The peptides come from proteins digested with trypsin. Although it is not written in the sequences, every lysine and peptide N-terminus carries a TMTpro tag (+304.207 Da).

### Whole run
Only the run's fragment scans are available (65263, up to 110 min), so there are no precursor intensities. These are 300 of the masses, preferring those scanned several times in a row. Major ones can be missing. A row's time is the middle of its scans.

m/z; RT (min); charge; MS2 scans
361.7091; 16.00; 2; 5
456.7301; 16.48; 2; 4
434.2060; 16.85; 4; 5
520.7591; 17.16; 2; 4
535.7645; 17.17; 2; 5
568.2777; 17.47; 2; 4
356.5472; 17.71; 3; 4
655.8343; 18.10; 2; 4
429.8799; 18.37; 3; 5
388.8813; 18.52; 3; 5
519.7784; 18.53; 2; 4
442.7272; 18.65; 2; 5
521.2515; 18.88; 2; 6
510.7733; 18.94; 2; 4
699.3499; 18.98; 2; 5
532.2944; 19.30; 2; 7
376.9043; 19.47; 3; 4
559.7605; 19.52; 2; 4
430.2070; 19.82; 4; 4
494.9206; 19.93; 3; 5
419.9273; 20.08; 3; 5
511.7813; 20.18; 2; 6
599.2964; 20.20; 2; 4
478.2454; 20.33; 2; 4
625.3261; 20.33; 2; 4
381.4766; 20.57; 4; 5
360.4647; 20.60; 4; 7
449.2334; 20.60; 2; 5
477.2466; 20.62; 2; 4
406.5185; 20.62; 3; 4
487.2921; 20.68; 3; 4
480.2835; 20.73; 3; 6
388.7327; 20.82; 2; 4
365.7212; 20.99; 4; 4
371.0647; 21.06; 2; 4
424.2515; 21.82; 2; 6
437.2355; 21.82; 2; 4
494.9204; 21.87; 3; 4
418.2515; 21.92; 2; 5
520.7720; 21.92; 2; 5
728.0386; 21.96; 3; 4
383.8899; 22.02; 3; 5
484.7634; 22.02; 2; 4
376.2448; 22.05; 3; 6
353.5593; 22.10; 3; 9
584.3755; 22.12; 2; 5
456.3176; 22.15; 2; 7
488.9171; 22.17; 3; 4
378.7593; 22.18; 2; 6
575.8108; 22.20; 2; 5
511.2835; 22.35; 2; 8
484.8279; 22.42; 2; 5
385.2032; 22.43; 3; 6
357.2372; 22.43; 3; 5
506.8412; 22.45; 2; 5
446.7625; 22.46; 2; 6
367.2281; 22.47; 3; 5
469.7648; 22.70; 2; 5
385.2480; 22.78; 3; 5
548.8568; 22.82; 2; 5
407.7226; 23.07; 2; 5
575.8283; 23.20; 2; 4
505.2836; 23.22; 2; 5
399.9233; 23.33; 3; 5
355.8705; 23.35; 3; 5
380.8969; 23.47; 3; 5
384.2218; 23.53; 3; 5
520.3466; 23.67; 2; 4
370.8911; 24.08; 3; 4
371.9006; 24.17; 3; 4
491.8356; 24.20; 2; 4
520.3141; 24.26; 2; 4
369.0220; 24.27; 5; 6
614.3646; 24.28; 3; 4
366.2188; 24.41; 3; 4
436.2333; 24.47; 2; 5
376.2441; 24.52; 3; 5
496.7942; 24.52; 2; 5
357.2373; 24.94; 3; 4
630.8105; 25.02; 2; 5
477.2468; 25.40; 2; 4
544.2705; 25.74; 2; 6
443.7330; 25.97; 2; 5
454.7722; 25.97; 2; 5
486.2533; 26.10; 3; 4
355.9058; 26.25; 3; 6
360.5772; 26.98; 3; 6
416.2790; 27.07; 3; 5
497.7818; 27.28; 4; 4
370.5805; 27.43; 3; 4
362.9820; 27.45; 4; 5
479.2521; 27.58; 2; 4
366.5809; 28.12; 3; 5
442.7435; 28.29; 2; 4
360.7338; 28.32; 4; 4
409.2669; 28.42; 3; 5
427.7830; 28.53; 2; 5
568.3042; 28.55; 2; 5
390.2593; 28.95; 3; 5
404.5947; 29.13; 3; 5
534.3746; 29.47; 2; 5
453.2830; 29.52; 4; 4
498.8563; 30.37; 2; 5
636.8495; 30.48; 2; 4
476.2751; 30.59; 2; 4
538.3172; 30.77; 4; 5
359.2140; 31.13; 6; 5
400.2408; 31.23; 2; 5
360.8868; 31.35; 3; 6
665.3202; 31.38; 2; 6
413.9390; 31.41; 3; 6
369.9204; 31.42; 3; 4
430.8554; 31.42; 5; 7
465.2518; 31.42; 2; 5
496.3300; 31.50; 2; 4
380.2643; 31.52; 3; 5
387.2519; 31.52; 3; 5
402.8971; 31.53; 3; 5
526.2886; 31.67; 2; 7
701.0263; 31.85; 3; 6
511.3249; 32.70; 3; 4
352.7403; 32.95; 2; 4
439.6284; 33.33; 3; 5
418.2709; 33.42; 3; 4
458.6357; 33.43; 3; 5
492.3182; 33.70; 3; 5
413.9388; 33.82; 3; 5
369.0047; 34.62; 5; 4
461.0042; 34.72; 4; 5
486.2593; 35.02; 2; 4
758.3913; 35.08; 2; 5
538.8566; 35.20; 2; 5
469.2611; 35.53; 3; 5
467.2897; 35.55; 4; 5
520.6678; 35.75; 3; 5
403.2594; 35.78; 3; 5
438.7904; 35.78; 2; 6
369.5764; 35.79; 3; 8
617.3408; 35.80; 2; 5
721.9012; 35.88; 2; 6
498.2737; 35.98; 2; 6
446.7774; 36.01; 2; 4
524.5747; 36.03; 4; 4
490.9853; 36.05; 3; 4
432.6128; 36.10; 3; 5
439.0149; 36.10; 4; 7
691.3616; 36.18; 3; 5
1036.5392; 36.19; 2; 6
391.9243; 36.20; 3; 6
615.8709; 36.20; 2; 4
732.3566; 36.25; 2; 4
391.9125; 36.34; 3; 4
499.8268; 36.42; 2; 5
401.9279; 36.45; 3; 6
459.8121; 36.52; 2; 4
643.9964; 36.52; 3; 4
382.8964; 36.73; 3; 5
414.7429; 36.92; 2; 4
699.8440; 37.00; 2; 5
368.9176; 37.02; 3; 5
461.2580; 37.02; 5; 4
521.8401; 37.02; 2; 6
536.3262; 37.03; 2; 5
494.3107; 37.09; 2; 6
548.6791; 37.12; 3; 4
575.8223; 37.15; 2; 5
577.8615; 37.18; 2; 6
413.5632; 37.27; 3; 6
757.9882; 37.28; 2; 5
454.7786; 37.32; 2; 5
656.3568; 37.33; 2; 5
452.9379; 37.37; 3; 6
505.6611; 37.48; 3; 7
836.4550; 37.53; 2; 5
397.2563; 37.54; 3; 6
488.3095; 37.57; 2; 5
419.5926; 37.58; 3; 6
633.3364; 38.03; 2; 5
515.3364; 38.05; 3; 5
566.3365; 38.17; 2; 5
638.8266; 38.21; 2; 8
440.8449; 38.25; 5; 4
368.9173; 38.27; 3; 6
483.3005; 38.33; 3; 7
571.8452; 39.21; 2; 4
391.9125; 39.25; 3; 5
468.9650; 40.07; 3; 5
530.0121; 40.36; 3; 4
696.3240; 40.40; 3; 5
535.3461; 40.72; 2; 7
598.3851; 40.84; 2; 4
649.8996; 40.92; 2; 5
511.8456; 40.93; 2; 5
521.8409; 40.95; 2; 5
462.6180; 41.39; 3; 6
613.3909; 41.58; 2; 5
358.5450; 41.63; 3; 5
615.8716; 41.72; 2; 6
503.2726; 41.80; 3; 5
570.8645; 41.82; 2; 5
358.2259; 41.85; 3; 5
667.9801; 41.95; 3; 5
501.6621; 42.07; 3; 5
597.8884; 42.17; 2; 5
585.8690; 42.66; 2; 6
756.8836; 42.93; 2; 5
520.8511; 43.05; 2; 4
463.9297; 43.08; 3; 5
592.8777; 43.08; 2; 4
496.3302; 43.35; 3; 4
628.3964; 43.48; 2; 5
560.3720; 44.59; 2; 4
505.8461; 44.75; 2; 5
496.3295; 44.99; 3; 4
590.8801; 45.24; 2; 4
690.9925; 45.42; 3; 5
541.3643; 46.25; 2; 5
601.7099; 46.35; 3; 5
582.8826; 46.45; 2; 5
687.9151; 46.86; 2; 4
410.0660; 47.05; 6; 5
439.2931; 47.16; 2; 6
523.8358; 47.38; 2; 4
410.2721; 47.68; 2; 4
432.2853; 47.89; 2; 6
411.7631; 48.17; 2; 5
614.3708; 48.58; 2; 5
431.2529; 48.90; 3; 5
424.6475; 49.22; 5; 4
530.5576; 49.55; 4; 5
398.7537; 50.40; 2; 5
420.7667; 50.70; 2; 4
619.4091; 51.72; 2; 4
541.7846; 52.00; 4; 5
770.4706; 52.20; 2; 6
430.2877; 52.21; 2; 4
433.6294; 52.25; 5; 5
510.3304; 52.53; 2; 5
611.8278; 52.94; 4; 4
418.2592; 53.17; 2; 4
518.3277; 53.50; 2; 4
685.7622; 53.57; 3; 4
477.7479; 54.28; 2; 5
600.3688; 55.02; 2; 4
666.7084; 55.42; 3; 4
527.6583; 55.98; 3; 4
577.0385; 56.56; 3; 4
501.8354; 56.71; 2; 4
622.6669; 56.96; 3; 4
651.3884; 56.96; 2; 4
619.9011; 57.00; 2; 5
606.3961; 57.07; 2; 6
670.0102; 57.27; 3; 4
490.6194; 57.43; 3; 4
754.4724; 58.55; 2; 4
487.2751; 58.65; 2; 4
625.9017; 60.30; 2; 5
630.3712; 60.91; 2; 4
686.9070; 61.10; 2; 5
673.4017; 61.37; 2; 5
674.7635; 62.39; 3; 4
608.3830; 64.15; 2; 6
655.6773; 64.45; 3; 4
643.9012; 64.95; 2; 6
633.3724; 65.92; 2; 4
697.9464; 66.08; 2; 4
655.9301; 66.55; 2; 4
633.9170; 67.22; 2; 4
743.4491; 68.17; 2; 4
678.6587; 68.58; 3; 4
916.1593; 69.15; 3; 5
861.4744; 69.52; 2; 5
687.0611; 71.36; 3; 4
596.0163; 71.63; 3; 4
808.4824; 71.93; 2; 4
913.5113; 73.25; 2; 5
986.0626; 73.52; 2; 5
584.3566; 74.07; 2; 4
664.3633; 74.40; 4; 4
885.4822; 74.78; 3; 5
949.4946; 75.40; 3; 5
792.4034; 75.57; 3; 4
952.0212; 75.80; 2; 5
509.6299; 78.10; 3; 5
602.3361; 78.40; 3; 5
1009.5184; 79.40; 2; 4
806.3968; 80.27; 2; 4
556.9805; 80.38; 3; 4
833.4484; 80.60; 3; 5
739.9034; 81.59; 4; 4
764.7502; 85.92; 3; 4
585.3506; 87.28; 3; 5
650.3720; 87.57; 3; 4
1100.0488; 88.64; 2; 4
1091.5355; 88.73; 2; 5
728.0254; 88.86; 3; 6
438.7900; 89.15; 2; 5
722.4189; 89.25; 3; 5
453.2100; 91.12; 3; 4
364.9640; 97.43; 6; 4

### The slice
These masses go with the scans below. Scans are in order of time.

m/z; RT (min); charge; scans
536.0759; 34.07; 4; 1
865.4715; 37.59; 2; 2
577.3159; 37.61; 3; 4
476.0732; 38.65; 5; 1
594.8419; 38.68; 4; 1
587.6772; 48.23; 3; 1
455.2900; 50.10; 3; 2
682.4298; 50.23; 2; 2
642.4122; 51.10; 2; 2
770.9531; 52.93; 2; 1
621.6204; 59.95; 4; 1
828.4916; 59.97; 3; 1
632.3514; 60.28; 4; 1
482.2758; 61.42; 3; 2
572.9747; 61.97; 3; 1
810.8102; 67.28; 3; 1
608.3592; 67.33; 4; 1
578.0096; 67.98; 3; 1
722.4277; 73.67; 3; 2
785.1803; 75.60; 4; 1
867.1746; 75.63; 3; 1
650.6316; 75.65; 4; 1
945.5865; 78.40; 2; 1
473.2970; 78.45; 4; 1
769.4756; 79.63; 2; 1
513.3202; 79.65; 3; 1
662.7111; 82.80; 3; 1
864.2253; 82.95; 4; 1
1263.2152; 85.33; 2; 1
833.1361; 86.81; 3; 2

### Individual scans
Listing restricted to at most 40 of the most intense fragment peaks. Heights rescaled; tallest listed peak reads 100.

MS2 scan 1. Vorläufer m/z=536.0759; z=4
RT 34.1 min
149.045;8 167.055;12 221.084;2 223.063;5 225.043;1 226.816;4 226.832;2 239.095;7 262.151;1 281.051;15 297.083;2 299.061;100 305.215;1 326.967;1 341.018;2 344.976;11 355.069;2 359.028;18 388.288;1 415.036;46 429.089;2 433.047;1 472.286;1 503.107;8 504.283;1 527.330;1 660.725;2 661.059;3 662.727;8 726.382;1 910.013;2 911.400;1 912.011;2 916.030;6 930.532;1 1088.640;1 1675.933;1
Fragment matches: y2 at 262.151, y7 at 1088.640, b5 2+ at 527.330, intact tag at 305.215
Sequence: SASAKPAEKPSR
ID confidence: low

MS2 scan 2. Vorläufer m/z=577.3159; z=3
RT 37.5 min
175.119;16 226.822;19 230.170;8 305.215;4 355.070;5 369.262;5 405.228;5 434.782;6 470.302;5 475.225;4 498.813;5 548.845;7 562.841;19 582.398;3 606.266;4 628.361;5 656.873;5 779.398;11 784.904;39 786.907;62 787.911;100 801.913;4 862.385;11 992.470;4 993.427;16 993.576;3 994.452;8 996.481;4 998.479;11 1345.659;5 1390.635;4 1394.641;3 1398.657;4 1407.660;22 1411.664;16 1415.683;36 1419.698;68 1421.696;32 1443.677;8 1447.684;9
Fragment matches: y1 at 175.119, y4 at 475.225, y5 at 606.266, y8 at 862.385, y9 at 993.427, b1 2+ at 369.262, b2 2+ at 434.782, b3 2+ at 470.302, b4 2+ at 498.813, b5 2+ at 562.841, b6 2+ at 628.361, b7 2+ at 656.873, intact tag at 305.215
Sequence: KMAGQMGNER
ID confidence: high

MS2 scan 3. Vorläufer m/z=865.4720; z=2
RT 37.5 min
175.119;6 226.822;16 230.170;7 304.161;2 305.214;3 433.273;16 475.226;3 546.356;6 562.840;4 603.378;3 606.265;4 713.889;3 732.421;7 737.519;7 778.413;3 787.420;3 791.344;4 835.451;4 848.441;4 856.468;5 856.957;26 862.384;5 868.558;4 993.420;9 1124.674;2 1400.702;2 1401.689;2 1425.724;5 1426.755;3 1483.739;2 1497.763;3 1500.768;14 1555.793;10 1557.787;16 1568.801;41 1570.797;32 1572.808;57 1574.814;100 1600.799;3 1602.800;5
Same neutral mass as scan 2, at another charge and at about the same time. The peaks in common include that scan's b5 2+, y1, y4, y5, y8 and y9.
Fragment matches: y1 at 175.119, y2 at 304.161, y4 at 475.226, y5 at 606.265, y7 at 791.344, y8 at 862.384, y9 at 993.420, b1 at 737.519, b2 at 868.558, b5 at 1124.674, b5 2+ at 562.840, b8 2+ at 713.889, b9 2+ at 778.413, p-H2O 2+ at 856.468, p-NH3 2+ at 856.957, intact tag at 305.214
Sequence: KMAGQMGNER
ID confidence: high

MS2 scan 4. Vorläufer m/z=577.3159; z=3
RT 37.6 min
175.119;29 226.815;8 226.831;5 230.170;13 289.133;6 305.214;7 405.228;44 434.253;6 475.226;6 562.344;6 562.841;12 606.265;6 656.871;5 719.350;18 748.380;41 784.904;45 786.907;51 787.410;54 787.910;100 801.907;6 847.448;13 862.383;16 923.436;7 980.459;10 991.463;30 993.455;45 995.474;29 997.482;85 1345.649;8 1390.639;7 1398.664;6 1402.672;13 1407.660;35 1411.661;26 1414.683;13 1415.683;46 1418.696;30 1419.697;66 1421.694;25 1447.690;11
The same precursor as scan 2 and at about the same time. The peaks in common include scan 2's b5 2+, b7 2+, y1, y4, y5 and y8.
Fragment matches: y1 at 175.119, y4 at 475.226, y5 at 606.265, y8 at 862.383, b5 2+ at 562.841, b7 2+ at 656.871, intact tag at 305.214
Sequence: KMAGQMGNER
ID confidence: fairly high
Another precursor seems to contribute: EAGADVMR, charge 2, m/z 576.80; its peaks: y3 at 405.228, y7 at 719.350, b5 at 748.380, b6 at 847.448

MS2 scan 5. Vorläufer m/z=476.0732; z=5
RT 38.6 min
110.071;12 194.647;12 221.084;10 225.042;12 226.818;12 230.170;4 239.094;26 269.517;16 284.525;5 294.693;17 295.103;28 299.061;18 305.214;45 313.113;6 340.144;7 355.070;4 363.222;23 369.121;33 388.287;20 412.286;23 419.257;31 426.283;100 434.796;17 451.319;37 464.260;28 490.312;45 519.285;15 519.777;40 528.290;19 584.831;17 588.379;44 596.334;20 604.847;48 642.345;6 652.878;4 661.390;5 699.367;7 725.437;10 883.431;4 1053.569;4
Fragment matches: y1 at 451.319, y2 at 588.379, y2 2+ at 294.693, y3 at 725.437, y3 2+ at 363.222, y5 2+ at 464.260, y6 2+ at 528.290, y7 2+ at 584.831, y8 2+ at 642.345, y9 2+ at 699.367, b1 at 419.257, b2 2+ at 426.283, b3 2+ at 490.312, b5 2+ at 604.847, b6 2+ at 661.390, y6-NH3 2+ at 519.777, b5-NH3 2+ at 596.334, b6-NH3 2+ at 652.878, AMH internal at 340.144, imm H at 110.071, intact tag at 305.214
Sequence: NKQNDLQAMHHK
ID confidence: high

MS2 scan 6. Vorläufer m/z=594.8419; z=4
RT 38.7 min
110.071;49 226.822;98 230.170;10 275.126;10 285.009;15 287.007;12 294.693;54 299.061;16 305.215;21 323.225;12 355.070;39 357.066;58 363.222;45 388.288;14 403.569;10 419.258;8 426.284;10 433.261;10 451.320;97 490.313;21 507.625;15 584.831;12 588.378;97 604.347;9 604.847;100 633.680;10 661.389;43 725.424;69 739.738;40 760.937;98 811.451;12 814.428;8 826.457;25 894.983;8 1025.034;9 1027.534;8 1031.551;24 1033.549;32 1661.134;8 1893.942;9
The same neutral mass as scan 5, at another charge and at about the same time. Shared peaks include scan 5's b3 2+, b5 2+, b6 2+, y1, y2, y2 2+, y3 2+ and y7 2+.
Fragment matches: y1 at 451.320, y2 at 588.378, y2 2+ at 294.693, y3 2+ at 363.222, y7 2+ at 584.831, b1 at 419.258, b2 2+ at 426.284, b3 2+ at 490.313, b5 2+ at 604.847, b6 2+ at 661.389, b8 2+ at 760.937, b9 2+ at 826.457, b10 2+ at 894.983, HH internal at 275.126, imm H at 110.071, intact tag at 305.215
Sequence: NKQNDLQAMHHK
ID confidence: high

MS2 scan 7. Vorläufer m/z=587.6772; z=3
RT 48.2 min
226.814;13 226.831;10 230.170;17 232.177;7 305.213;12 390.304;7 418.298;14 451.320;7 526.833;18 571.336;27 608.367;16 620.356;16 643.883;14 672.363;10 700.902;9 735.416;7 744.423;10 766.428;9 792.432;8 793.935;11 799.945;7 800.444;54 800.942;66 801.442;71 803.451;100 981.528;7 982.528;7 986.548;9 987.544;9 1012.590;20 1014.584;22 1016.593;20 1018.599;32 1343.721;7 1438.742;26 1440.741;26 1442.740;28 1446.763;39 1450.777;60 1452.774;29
Fragment matches: y7 2+ at 571.336, y9 at 1343.721, y9 2+ at 672.363, b1 at 418.298, b3 at 620.356, b4 2+ at 526.833, b5 2+ at 608.367, b6 2+ at 643.883, b7 2+ at 700.902, b8 2+ at 744.423, b8-H2O 2+ at 735.416, a1 at 390.304, intact tag at 305.213
Sequence: ISDKYANSVR
ID confidence: high

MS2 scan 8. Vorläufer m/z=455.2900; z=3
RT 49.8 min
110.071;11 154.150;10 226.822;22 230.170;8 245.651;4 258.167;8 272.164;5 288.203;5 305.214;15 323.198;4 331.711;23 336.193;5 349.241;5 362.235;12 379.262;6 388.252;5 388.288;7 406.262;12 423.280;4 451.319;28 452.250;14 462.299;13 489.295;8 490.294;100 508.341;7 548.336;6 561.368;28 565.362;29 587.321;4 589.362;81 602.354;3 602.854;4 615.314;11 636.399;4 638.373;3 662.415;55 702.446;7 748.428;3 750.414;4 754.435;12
Fragment matches: y1 at 451.319, y2 at 565.362, y3 at 662.415, y3 2+ at 331.711, y4 2+ at 388.252, b1 at 362.235, b2 at 490.294, b3 at 589.362, b4 at 702.446, y2-NH3 at 548.336, y3-NH3 2+ at 323.198, a2 at 462.299, a3 at 561.368, intact tag at 305.214
Sequence: GQVIPNK
ID confidence: high

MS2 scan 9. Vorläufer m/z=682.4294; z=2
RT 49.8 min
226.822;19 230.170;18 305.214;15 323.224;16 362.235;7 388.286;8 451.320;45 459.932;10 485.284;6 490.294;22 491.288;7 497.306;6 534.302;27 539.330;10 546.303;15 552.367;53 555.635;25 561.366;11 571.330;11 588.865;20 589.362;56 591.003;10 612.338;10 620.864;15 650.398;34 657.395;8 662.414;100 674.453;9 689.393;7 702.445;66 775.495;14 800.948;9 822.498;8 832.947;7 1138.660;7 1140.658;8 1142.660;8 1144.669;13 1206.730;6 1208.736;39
The same neutral mass as scan 8, in a different charge state and at about the same time. Shared peaks include that scan's b1, b2, b3, b4, y1 and y3.
Fragment matches: y1 at 451.320, y3 at 662.414, y4 at 775.495, b1 at 362.235, b2 at 490.294, b3 at 589.362, b4 at 702.445, a3 at 561.366, a4 at 674.453, intact tag at 305.214
Sequence: GQVIPNK
ID confidence: fairly high

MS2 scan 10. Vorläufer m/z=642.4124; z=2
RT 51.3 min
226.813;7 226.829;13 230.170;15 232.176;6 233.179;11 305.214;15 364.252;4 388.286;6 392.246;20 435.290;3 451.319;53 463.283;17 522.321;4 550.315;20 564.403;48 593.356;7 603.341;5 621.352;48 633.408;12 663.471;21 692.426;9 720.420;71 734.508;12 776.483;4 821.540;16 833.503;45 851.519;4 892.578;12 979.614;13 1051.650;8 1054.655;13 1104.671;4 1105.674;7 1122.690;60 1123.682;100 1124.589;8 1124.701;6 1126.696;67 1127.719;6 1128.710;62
Fragment matches: y1 at 451.319, y2 at 564.403, y3 at 663.471, y4 at 734.508, y5 at 821.540, y6 at 892.578, b1 at 392.246, b2 at 463.283, b3 at 550.315, b4 at 621.352, b5 at 720.420, b6 at 833.503, b4-H2O at 603.341, a1 at 364.252, a2 at 435.290, a3 at 522.321, a4 at 593.356, a5 at 692.426, p-H2O 2+ at 633.408, intact tag at 305.214
Sequence: SASAVLK
ID confidence: high

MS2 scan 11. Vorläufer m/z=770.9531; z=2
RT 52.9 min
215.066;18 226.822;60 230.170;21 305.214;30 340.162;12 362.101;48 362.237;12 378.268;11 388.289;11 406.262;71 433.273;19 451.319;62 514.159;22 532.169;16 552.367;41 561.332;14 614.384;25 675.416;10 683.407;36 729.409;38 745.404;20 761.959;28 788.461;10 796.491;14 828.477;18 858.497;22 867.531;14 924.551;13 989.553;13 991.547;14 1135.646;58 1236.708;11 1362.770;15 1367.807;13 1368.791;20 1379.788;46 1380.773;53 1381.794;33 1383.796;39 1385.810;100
Fragment matches: y1 at 451.319, y2 at 552.367, y3 at 683.407, y4 at 796.491, y5 at 867.531, y6 at 924.551, y8 at 1135.646, b1 at 406.262, b6 at 858.497, a1 at 378.268, PNGA internal at 340.162, intact tag at 305.214
Sequence: TPNGAIMTK
ID confidence: high

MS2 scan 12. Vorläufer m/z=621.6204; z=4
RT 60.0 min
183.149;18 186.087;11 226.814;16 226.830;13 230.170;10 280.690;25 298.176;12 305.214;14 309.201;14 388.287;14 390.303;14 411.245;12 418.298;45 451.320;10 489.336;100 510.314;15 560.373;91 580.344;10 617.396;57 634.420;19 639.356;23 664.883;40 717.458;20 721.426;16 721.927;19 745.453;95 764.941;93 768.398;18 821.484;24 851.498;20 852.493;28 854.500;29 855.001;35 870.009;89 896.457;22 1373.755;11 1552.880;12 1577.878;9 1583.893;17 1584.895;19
Fragment matches: y3 at 411.245, y4 at 510.314, y5 at 639.356, y6 at 768.398, y7 at 896.457, y8 2+ at 664.883, y9 2+ at 721.426, y10 2+ at 764.941, y11 2+ at 821.484, y12 2+ at 870.009, y12 3+ at 580.344, b1 at 418.298, b2 at 489.336, b3 at 560.373, b4 at 617.396, b5 at 745.453, a1 at 390.303, a5 at 717.458, GQ internal at 186.087, PLS internal at 298.176, intact tag at 305.214, y9 2+ M+1 at 721.927
Sequence: IAAGQPLSIKQEEVHVR
ID confidence: high

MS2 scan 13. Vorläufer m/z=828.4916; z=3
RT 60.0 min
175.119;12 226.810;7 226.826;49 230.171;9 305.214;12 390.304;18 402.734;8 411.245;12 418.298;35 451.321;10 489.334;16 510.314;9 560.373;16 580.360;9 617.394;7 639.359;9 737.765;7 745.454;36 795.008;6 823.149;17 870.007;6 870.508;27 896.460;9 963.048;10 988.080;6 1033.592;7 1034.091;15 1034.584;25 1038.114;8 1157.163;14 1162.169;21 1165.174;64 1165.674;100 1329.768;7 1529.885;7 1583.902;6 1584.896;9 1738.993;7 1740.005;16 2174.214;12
Same neutral mass as scan 12, in a different charge state and at about the same time. Recurring here: that scan's b3, b4, b5, y3, y4, y5, y7 and y12 2+.
Fragment matches: y1 at 175.119, y3 at 411.245, y4 at 510.314, y5 at 639.359, y7 at 896.460, y12 at 1738.993, y12 2+ at 870.007, y16 2+ at 1033.592, b1 at 418.298, b2 at 489.334, b3 at 560.373, b4 at 617.394, b5 at 745.454, a1 at 390.304, intact tag at 305.214, y16 2+ M+1 at 1034.091, y16 2+ M+2 at 1034.584
Sequence: IAAGQPLSIKQEEVHVR
ID confidence: high

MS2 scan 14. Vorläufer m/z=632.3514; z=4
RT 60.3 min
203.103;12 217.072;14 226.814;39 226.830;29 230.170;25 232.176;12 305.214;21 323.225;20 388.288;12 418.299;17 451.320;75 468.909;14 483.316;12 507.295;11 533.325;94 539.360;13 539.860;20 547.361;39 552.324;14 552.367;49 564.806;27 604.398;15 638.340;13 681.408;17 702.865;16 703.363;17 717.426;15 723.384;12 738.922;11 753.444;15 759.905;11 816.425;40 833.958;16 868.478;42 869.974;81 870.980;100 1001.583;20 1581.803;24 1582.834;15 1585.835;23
Fragment matches: y1 at 451.320, y2 at 552.367, y3 at 681.408, b2 at 507.295, b4 at 717.426, b7 2+ at 564.806, b8 2+ at 638.340, b9 2+ at 702.865, b9 3+ at 468.909, b12 2+ at 816.425, y11-NH3 2+ at 759.905, intact tag at 305.214, b9 2+ M+1 at 703.363
Sequence: MAPIHHHFELGGLTETK
ID confidence: high

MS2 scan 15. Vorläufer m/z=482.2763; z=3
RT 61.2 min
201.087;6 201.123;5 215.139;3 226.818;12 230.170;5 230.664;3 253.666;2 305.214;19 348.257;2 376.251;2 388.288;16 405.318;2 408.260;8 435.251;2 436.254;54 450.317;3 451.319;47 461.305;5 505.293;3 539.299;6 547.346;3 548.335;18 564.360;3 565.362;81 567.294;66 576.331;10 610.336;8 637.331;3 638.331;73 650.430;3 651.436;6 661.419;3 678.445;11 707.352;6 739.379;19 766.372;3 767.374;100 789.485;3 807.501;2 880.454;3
Fragment matches: y1 at 451.319, y2 at 565.362, y3 at 678.445, b1 at 436.254, b2 at 567.294, b3 at 638.331, b4 at 767.374, b5 at 880.454, y2-NH3 at 548.335, y3-NH3 at 661.419, y4-H2O at 789.485, a1 at 408.260, a2 at 539.299, a3 at 610.336, a4 at 739.379, AE internal at 201.087, intact tag at 305.214
Sequence: MMAEINK
ID confidence: high

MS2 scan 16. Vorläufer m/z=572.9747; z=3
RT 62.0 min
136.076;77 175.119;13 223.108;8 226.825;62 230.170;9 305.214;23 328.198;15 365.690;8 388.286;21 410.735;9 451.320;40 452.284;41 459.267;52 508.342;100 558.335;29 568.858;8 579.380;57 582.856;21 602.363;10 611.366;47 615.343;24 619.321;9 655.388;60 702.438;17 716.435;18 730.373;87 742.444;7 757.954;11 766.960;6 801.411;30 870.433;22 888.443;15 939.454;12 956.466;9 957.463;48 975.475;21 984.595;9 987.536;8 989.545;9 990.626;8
Fragment matches: y1 at 451.320, y2 at 508.342, y3 at 579.380, y4 at 742.444, y7 at 987.536, b1 at 452.284, b2 at 615.343, b3 at 730.373, b4 at 801.411, b5 at 888.443, b6 at 975.475, b5-H2O at 870.433, b6-H2O at 957.463, imm Y at 136.076, intact tag at 305.214
Sequence: FYDASSYAGK
ID confidence: high

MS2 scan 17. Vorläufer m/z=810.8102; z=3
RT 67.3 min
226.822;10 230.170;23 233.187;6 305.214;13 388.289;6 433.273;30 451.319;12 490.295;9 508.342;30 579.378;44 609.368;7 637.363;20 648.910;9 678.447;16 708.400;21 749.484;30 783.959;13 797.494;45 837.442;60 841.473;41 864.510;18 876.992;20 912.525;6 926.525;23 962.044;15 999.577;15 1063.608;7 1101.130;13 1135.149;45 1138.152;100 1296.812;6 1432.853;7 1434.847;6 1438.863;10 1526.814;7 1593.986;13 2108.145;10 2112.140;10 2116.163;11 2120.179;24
Fragment matches: y1 at 451.319, y2 at 508.342, y3 at 579.378, y4 at 678.447, y5 at 749.484, y6 at 864.510, y7 at 1296.812, y7 2+ at 648.910, y10 at 1593.986, y10 2+ at 797.494, y14 2+ at 999.577, b1 at 433.273, b2 at 490.295, b3 at 637.363, b4 at 708.400, b5 at 837.442, b9 2+ at 783.959, b10 2+ at 841.473, b11 2+ at 876.992, b12 2+ at 926.525, b13 2+ at 962.044, a3 at 609.368, intact tag at 305.214
Sequence: QGFAEPSLKDAVAGK
ID confidence: high

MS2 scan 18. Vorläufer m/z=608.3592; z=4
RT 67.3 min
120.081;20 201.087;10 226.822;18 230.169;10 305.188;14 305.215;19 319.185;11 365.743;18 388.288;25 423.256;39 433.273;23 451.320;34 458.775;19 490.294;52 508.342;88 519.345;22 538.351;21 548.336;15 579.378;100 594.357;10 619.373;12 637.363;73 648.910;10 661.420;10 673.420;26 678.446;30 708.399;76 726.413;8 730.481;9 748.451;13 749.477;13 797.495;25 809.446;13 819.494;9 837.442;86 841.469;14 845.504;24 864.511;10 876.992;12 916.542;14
The same neutral mass as scan 17, at another charge and at about the same time. The peaks in common include scan 17's y1, y2, y3, y4, y5, y6, y7 2+ and y10 2+.
Fragment matches: y1 at 451.320, y2 at 508.342, y3 at 579.378, y4 at 678.446, y5 at 749.477, y6 at 864.511, y7 2+ at 648.910, y10 2+ at 797.495, b1 at 433.273, b2 at 490.294, b3 at 637.363, b4 at 708.399, b5 at 837.442, b10 2+ at 841.469, b11 2+ at 876.992, y4-NH3 at 661.420, a5 at 809.446, AE internal at 201.087, KD internal at 548.336, KDA internal at 619.373, PSLK internal at 730.481, SLKD internal at 748.451, PSLKD internal at 845.504, PSLKDA internal at 916.542, imm F at 120.081, intact tag at 305.215
Sequence: QGFAEPSLKDAVAGK
ID confidence: high

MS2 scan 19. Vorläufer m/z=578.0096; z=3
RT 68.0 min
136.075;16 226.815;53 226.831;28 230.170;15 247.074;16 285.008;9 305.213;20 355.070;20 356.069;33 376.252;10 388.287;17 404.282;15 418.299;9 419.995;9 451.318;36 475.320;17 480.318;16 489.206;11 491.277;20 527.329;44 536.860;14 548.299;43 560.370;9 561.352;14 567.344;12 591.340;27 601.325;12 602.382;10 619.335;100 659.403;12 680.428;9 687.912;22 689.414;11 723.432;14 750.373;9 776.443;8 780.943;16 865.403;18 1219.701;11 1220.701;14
Fragment matches: y1 at 451.318, y3 at 680.428, b1 at 418.299, b3 at 560.370, b4 at 689.414, b5 at 776.443, imm Y at 136.075, intact tag at 305.213
Sequence: LAAESYLTQK
ID confidence: fairly high
Another precursor seems to contribute: ADGAMDAGNMLKPALAR, charge 4, m/z 578.32; its peaks: b2 at 491.277, y5 at 527.329, b3 at 548.299, b4 at 619.335, b5 at 750.373, b6 at 865.403

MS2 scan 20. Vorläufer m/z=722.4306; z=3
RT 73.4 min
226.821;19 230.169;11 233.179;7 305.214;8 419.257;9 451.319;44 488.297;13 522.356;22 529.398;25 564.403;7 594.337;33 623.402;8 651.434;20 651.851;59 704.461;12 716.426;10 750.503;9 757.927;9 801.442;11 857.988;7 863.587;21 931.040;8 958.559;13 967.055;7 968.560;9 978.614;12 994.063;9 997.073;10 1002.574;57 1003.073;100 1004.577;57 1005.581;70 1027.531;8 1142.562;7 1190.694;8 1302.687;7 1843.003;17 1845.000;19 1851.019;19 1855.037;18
Fragment matches: y1 at 451.319, y2 at 564.403, y3 at 651.434, y4 at 750.503, y5 at 863.587, y6 at 978.614, y8 at 1190.694, b1 at 419.257, b6 2+ at 488.297, b8 2+ at 594.337, b9 at 1302.687, b9 2+ at 651.851, b11 2+ at 757.927, b12 2+ at 801.442, b13 2+ at 857.988, b6-NH3 at 958.559, p-H2O 3+ at 716.426, intact tag at 305.214
Sequence: NISSLRPDDIVSIK
ID confidence: high

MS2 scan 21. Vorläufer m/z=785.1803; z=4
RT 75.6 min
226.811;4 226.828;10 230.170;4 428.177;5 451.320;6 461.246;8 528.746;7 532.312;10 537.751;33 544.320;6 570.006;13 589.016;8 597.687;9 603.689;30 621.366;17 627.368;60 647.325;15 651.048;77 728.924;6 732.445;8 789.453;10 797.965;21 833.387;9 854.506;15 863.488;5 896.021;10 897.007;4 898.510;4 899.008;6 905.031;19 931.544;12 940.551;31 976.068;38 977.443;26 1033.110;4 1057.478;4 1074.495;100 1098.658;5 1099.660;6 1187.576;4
Fragment matches: y4 at 461.246, y5 at 647.325, y7 at 833.387, y9 at 977.443, y10 at 1074.495, y10 2+ at 537.751, y11 at 1187.576, b4 at 789.453, b7 2+ at 732.445, b8 2+ at 797.965, b8 3+ at 532.312, b9 2+ at 854.506, b9 3+ at 570.006, b10 2+ at 905.031, b10 3+ at 603.689, b11 2+ at 940.551, b11 3+ at 627.368, b12 2+ at 976.068, b12 3+ at 651.048, y10-NH3 at 1057.478, y10-H2O 2+ at 528.746, b10-H2O 2+ at 896.021, b11-H2O 2+ at 931.544, PGSGE internal at 428.177
Sequence: RVNDKELMITAALPGSGEWGTQR
ID confidence: high

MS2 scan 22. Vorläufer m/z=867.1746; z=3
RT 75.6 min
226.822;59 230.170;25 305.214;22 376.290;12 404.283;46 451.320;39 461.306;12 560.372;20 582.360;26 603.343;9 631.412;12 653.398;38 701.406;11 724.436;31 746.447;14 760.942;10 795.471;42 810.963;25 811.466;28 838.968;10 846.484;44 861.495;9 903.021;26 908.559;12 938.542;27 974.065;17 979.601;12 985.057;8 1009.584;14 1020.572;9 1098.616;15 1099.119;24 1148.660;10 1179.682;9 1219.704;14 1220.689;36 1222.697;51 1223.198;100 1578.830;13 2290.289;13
Fragment matches: y1 at 451.320, y2 at 582.360, y3 at 653.398, y4 at 724.436, y5 at 795.471, y6 at 908.559, y7 at 979.601, y9 at 1179.682, y14 2+ at 985.057, y15 2+ at 1020.572, y17 2+ at 1098.616, b1 at 404.283, b2 at 461.306, b3 at 560.372, b4 at 631.412, b10 2+ at 746.447, b11 2+ at 810.963, b12 2+ at 846.484, b13 2+ at 903.021, b14 2+ at 938.542, b15 2+ at 974.065, b16 2+ at 1009.584, a1 at 376.290, p-NH3 3+ at 861.495, intact tag at 305.214, b11 2+ M+1 at 811.466, y17 2+ M+1 at 1099.119
Sequence: VGVAGGENKAEAIAAAMK
ID confidence: high

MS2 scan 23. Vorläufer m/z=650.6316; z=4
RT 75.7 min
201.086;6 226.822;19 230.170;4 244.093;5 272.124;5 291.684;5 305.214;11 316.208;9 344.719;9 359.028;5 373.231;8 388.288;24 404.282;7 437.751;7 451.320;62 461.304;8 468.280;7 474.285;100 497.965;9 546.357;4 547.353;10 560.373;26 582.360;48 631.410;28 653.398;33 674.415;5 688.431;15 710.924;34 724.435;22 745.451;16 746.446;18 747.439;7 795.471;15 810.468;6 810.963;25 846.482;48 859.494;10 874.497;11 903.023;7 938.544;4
The same neutral mass as scan 22, in a different charge state and at about the same time. The peaks in common include that scan's b12 2+, b13 2+, b14 2+, y1, y2, y3, y4 and y5.
Fragment matches: y1 at 451.320, y2 at 582.360, y2 2+ at 291.684, y3 at 653.398, y4 at 724.435, y5 at 795.471, b1 at 404.282, b2 at 461.304, b3 at 560.373, b4 at 631.410, b5 at 688.431, b6 at 745.451, b7 at 874.497, b9 2+ at 710.924, b10 2+ at 746.446, b11 2+ at 810.963, b12 2+ at 846.482, b13 2+ at 903.023, b14 2+ at 938.544, AE internal at 201.086, EN internal at 244.093, AEA internal at 272.124, NK internal at 547.353, intact tag at 305.214
Sequence: VGVAGGENKAEAIAAAMK
ID confidence: high

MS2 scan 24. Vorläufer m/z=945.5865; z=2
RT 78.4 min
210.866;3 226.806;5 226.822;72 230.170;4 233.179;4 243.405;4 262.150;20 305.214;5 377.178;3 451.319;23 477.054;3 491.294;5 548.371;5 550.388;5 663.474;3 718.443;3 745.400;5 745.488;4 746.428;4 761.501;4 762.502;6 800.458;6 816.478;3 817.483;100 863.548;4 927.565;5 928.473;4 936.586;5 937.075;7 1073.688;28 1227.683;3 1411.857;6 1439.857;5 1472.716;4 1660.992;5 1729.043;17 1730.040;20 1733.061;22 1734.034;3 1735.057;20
Fragment matches: y1 at 451.319, y2 at 550.388, y3 at 663.474, y5 at 863.548, y7 at 1073.688, b4 at 817.483, b8 at 1227.683, b10 at 1439.857, y10-H2O at 1411.857, b4-NH3 at 800.458, p-H2O 2+ at 936.586, p-NH3 2+ at 937.075, intact tag at 305.214
Sequence: RLQDPLAELVK
ID confidence: high

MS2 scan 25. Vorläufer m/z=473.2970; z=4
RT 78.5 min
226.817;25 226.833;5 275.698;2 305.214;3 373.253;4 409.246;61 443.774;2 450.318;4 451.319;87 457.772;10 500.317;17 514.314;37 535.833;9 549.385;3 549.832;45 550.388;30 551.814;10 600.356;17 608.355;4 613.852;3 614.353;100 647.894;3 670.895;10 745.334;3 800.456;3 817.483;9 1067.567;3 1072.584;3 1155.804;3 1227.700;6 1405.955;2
Same neutral mass as scan 24, at another charge and at about the same time. Shared peaks include that scan's b4, b8, y1 and y2.
Fragment matches: y1 at 451.319, y2 at 550.388, y2 2+ at 275.698, b4 at 817.483, b4 2+ at 409.246, b5 2+ at 457.772, b6 2+ at 514.314, b7 2+ at 549.832, b8 at 1227.700, b8 2+ at 614.353, b9 2+ at 670.895, b4-NH3 at 800.456, intact tag at 305.214
Sequence: RLQDPLAELVK
ID confidence: high

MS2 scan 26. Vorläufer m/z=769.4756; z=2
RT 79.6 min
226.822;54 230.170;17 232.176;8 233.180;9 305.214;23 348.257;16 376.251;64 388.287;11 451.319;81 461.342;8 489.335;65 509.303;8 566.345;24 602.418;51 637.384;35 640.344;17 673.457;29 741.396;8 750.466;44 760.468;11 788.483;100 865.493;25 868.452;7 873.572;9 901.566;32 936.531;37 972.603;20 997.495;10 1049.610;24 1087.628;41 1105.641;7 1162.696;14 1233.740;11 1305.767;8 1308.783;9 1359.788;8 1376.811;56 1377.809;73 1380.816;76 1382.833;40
Fragment matches: y1 at 451.319, y2 at 566.345, y3 at 637.384, y4 at 750.466, y5 at 865.493, y6 at 936.531, y7 at 1049.610, y8 at 1162.696, b1 at 376.251, b2 at 489.335, b3 at 602.418, b4 at 673.457, b5 at 788.483, b6 at 901.566, b7 at 972.603, b8 at 1087.628, a1 at 348.257, a2 at 461.342, a6 at 873.572, p-H2O 2+ at 760.468, intact tag at 305.214
Sequence: ALLADIADK
ID confidence: high

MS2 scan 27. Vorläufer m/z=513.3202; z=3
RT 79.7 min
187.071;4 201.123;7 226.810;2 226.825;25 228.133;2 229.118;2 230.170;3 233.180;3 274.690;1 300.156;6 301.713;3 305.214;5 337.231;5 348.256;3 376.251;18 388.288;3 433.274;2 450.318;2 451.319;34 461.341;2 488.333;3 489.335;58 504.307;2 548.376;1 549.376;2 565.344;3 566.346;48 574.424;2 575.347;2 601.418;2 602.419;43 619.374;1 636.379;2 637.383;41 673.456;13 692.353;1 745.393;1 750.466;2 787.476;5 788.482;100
Same neutral mass as scan 26, at another charge and at about the same time. Recurring here: that scan's b2, b3, b4, b5, y1, y2, y3 and y4.
Fragment matches: y1 at 451.319, y2 at 566.346, y3 at 637.383, y4 at 750.466, b1 at 376.251, b2 at 489.335, b3 at 602.419, b4 at 673.456, b5 at 788.482, y3-H2O at 619.374, a1 at 348.256, a2 at 461.341, a3 at 574.424, AD internal at 187.071, DI-CO internal at 201.123, DI internal at 229.118, LAD internal at 300.156, intact tag at 305.214
Sequence: ALLADIADK
ID confidence: high

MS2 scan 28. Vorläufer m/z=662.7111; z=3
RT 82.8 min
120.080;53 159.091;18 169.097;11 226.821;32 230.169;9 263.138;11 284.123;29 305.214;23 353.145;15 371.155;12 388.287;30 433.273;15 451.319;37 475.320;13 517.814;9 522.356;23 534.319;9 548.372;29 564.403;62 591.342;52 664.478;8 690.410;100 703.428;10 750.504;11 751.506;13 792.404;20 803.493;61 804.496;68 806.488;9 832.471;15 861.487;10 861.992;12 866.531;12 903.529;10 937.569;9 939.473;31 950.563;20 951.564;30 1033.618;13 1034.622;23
Fragment matches: y1 at 451.319, y2 at 548.372, b4 at 792.404, b5 at 939.473, imm F at 120.080, imm W at 159.091, intact tag at 305.214
Sequence: EETQFWLVTPK
ID confidence: fairly high
Another precursor seems to contribute: QTGVIFPADSVKL, charge 3, m/z 661.73; its peaks: b2 at 534.319, y2 at 564.403, b3 at 591.342, b4 at 690.410, y4 at 750.504, b5 at 803.493, b6 at 950.563, y7 at 1033.618

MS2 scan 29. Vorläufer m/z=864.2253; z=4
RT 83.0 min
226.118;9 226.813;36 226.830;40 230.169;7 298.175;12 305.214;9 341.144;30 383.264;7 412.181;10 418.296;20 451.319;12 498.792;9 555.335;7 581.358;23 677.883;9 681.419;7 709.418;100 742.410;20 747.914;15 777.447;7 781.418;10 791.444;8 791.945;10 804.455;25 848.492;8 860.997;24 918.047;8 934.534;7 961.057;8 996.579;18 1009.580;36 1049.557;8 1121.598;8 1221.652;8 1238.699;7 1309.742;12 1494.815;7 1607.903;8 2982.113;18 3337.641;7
Fragment matches: y1 at 451.319, y5 at 996.579, y5 2+ at 498.792, y6 2+ at 555.335, y7 at 1238.699, y8 at 1309.742, y10 at 1494.815, y10 2+ at 747.914, y11 at 1607.903, y11 2+ at 804.455, y12 2+ at 860.997, y14 2+ at 961.057, y15 2+ at 1009.580, b1 at 418.296, b2 at 581.358, b3 at 709.418, b5 at 934.534, b6 at 1049.557, a3 at 681.419, QP internal at 226.118, PSL internal at 298.175, PQD internal at 341.144, PQDA internal at 412.181, intact tag at 305.214
Sequence: LYQPQDATTNPSLILNAAQ(+0.98)IPEYRK
ID confidence: high

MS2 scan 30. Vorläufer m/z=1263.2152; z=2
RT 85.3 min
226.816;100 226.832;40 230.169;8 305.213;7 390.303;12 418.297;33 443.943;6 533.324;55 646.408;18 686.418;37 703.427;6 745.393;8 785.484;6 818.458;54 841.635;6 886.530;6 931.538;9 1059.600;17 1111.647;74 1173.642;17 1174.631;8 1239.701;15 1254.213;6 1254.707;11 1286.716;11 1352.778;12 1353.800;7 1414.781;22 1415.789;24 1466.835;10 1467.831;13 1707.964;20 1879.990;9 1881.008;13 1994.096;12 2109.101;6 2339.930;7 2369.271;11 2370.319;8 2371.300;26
Fragment matches: y6 at 686.418, y7 at 785.484, y8 at 886.530, y11 at 1111.647, y12 at 1239.701, y13 at 1352.778, y14 at 1466.835, y16 at 1707.964, y18 at 1879.990, b1 at 418.297, b2 at 533.324, b3 at 646.408, b4 at 703.427, b5 at 818.458, b6 at 931.538, b7 at 1059.600, b8 at 1173.642, b9 at 1286.716, b10 at 1414.781, a1 at 390.303, p-H2O 2+ at 1254.213, p-NH3 2+ at 1254.707, intact tag at 305.213, b10 M+1 at 1415.789, y14 M+1 at 1467.831, y18 M+1 at 1881.008
Sequence: IDIGDLQNLQPGATVPVTLTR
ID confidence: high

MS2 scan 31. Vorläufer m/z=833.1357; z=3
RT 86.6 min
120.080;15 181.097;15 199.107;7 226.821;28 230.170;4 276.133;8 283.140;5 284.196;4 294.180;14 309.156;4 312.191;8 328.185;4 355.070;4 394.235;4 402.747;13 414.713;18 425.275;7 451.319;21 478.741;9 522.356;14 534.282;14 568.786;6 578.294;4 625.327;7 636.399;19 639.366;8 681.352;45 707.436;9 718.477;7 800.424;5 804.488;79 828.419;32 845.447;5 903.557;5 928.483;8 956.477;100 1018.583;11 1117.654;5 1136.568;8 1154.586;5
Fragment matches: y1 at 451.319, y2 at 522.356, y3 at 636.399, y4 at 707.436, y5 at 804.488, y5 2+ at 402.747, y6 at 903.557, y7 at 1018.583, y8 at 1117.654, b3 at 534.282, b4 at 681.352, b5 at 828.419, b6 at 956.477, b8 at 1154.586, y5-NH3 2+ at 394.235, b8-H2O at 1136.568, a5 at 800.424, a6 at 928.483, PT-H2O internal at 181.097, PT internal at 199.107, FQ internal at 276.133, PAN internal at 283.140, PTI-H2O internal at 294.180, PTI internal at 312.191, LVD internal at 328.185, PTIL internal at 425.275, PTILVD internal at 639.366, imm F at 120.080
Sequence: GGN(+0.98)FFQPTILVDVPANAK
ID confidence: fairly high

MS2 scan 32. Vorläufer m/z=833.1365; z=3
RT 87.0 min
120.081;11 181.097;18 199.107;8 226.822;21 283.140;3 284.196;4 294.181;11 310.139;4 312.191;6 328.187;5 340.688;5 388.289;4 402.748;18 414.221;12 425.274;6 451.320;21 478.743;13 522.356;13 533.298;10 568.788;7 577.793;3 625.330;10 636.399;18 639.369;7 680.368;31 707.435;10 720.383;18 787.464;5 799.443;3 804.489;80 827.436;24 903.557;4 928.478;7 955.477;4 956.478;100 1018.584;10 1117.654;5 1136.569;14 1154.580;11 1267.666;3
The same precursor as scan 31 and at about the same time. A modification may sit on another residue here, which would move the fragments between the two sites. Shared peaks include scan 31's y2, y3, y4, y5, y5 2+, y6, y7 and y8.
Fragment matches: y1 at 451.320, y2 at 522.356, y3 at 636.399, y4 at 707.435, y5 at 804.489, y5 2+ at 402.748, y6 at 903.557, y7 at 1018.584, y8 at 1117.654, b3 at 533.298, b4 at 680.368, b5 at 827.436, b6 at 956.478, b8 at 1154.580, b9 at 1267.666, y5-NH3 at 787.464, b8-H2O at 1136.569, a5 at 799.443, a6 at 928.478, PT-H2O internal at 181.097, PT internal at 199.107, PAN internal at 283.140, PTI-H2O internal at 294.181, PTI internal at 312.191, LVD internal at 328.187, PTIL internal at 425.274, PTILVD internal at 639.369, imm F at 120.081
Sequence: GGNFFQ(+0.98)PTILVDVPANAK
ID confidence: high

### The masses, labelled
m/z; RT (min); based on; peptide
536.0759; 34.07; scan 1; SASAKPAEKPSR (uncertain)
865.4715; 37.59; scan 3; KMAGQMGNER
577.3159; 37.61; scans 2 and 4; KMAGQMGNER
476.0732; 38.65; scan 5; NKQNDLQAMHHK
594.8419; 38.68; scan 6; NKQNDLQAMHHK
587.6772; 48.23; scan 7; ISDKYANSVR
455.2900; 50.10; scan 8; GQVIPNK
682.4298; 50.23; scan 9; GQVIPNK
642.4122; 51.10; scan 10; SASAVLK
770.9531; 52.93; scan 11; TPNGAIMTK
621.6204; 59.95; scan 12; IAAGQPLSIKQEEVHVR
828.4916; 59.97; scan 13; IAAGQPLSIKQEEVHVR
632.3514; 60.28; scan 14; MAPIHHHFELGGLTETK
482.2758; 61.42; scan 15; MMAEINK
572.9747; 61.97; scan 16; FYDASSYAGK
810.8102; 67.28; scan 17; QGFAEPSLKDAVAGK
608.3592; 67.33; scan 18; QGFAEPSLKDAVAGK
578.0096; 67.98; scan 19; LAAESYLTQK
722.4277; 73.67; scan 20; NISSLRPDDIVSIK
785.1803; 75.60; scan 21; RVNDKELMITAALPGSGEWGTQR
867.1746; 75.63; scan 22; VGVAGGENKAEAIAAAMK
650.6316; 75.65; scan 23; VGVAGGENKAEAIAAAMK
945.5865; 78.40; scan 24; RLQDPLAELVK
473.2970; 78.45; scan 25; RLQDPLAELVK
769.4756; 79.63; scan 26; ALLADIADK
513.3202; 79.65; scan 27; ALLADIADK
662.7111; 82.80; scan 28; EETQFWLVTPK
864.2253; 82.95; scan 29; LYQPQDATTNPSLILNAAQ(+0.98)IPEYRK
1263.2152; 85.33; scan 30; IDIGDLQNLQPGATVPVTLTR
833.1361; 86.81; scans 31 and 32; GGNFFQ(+0.98)PTILVDVPANAK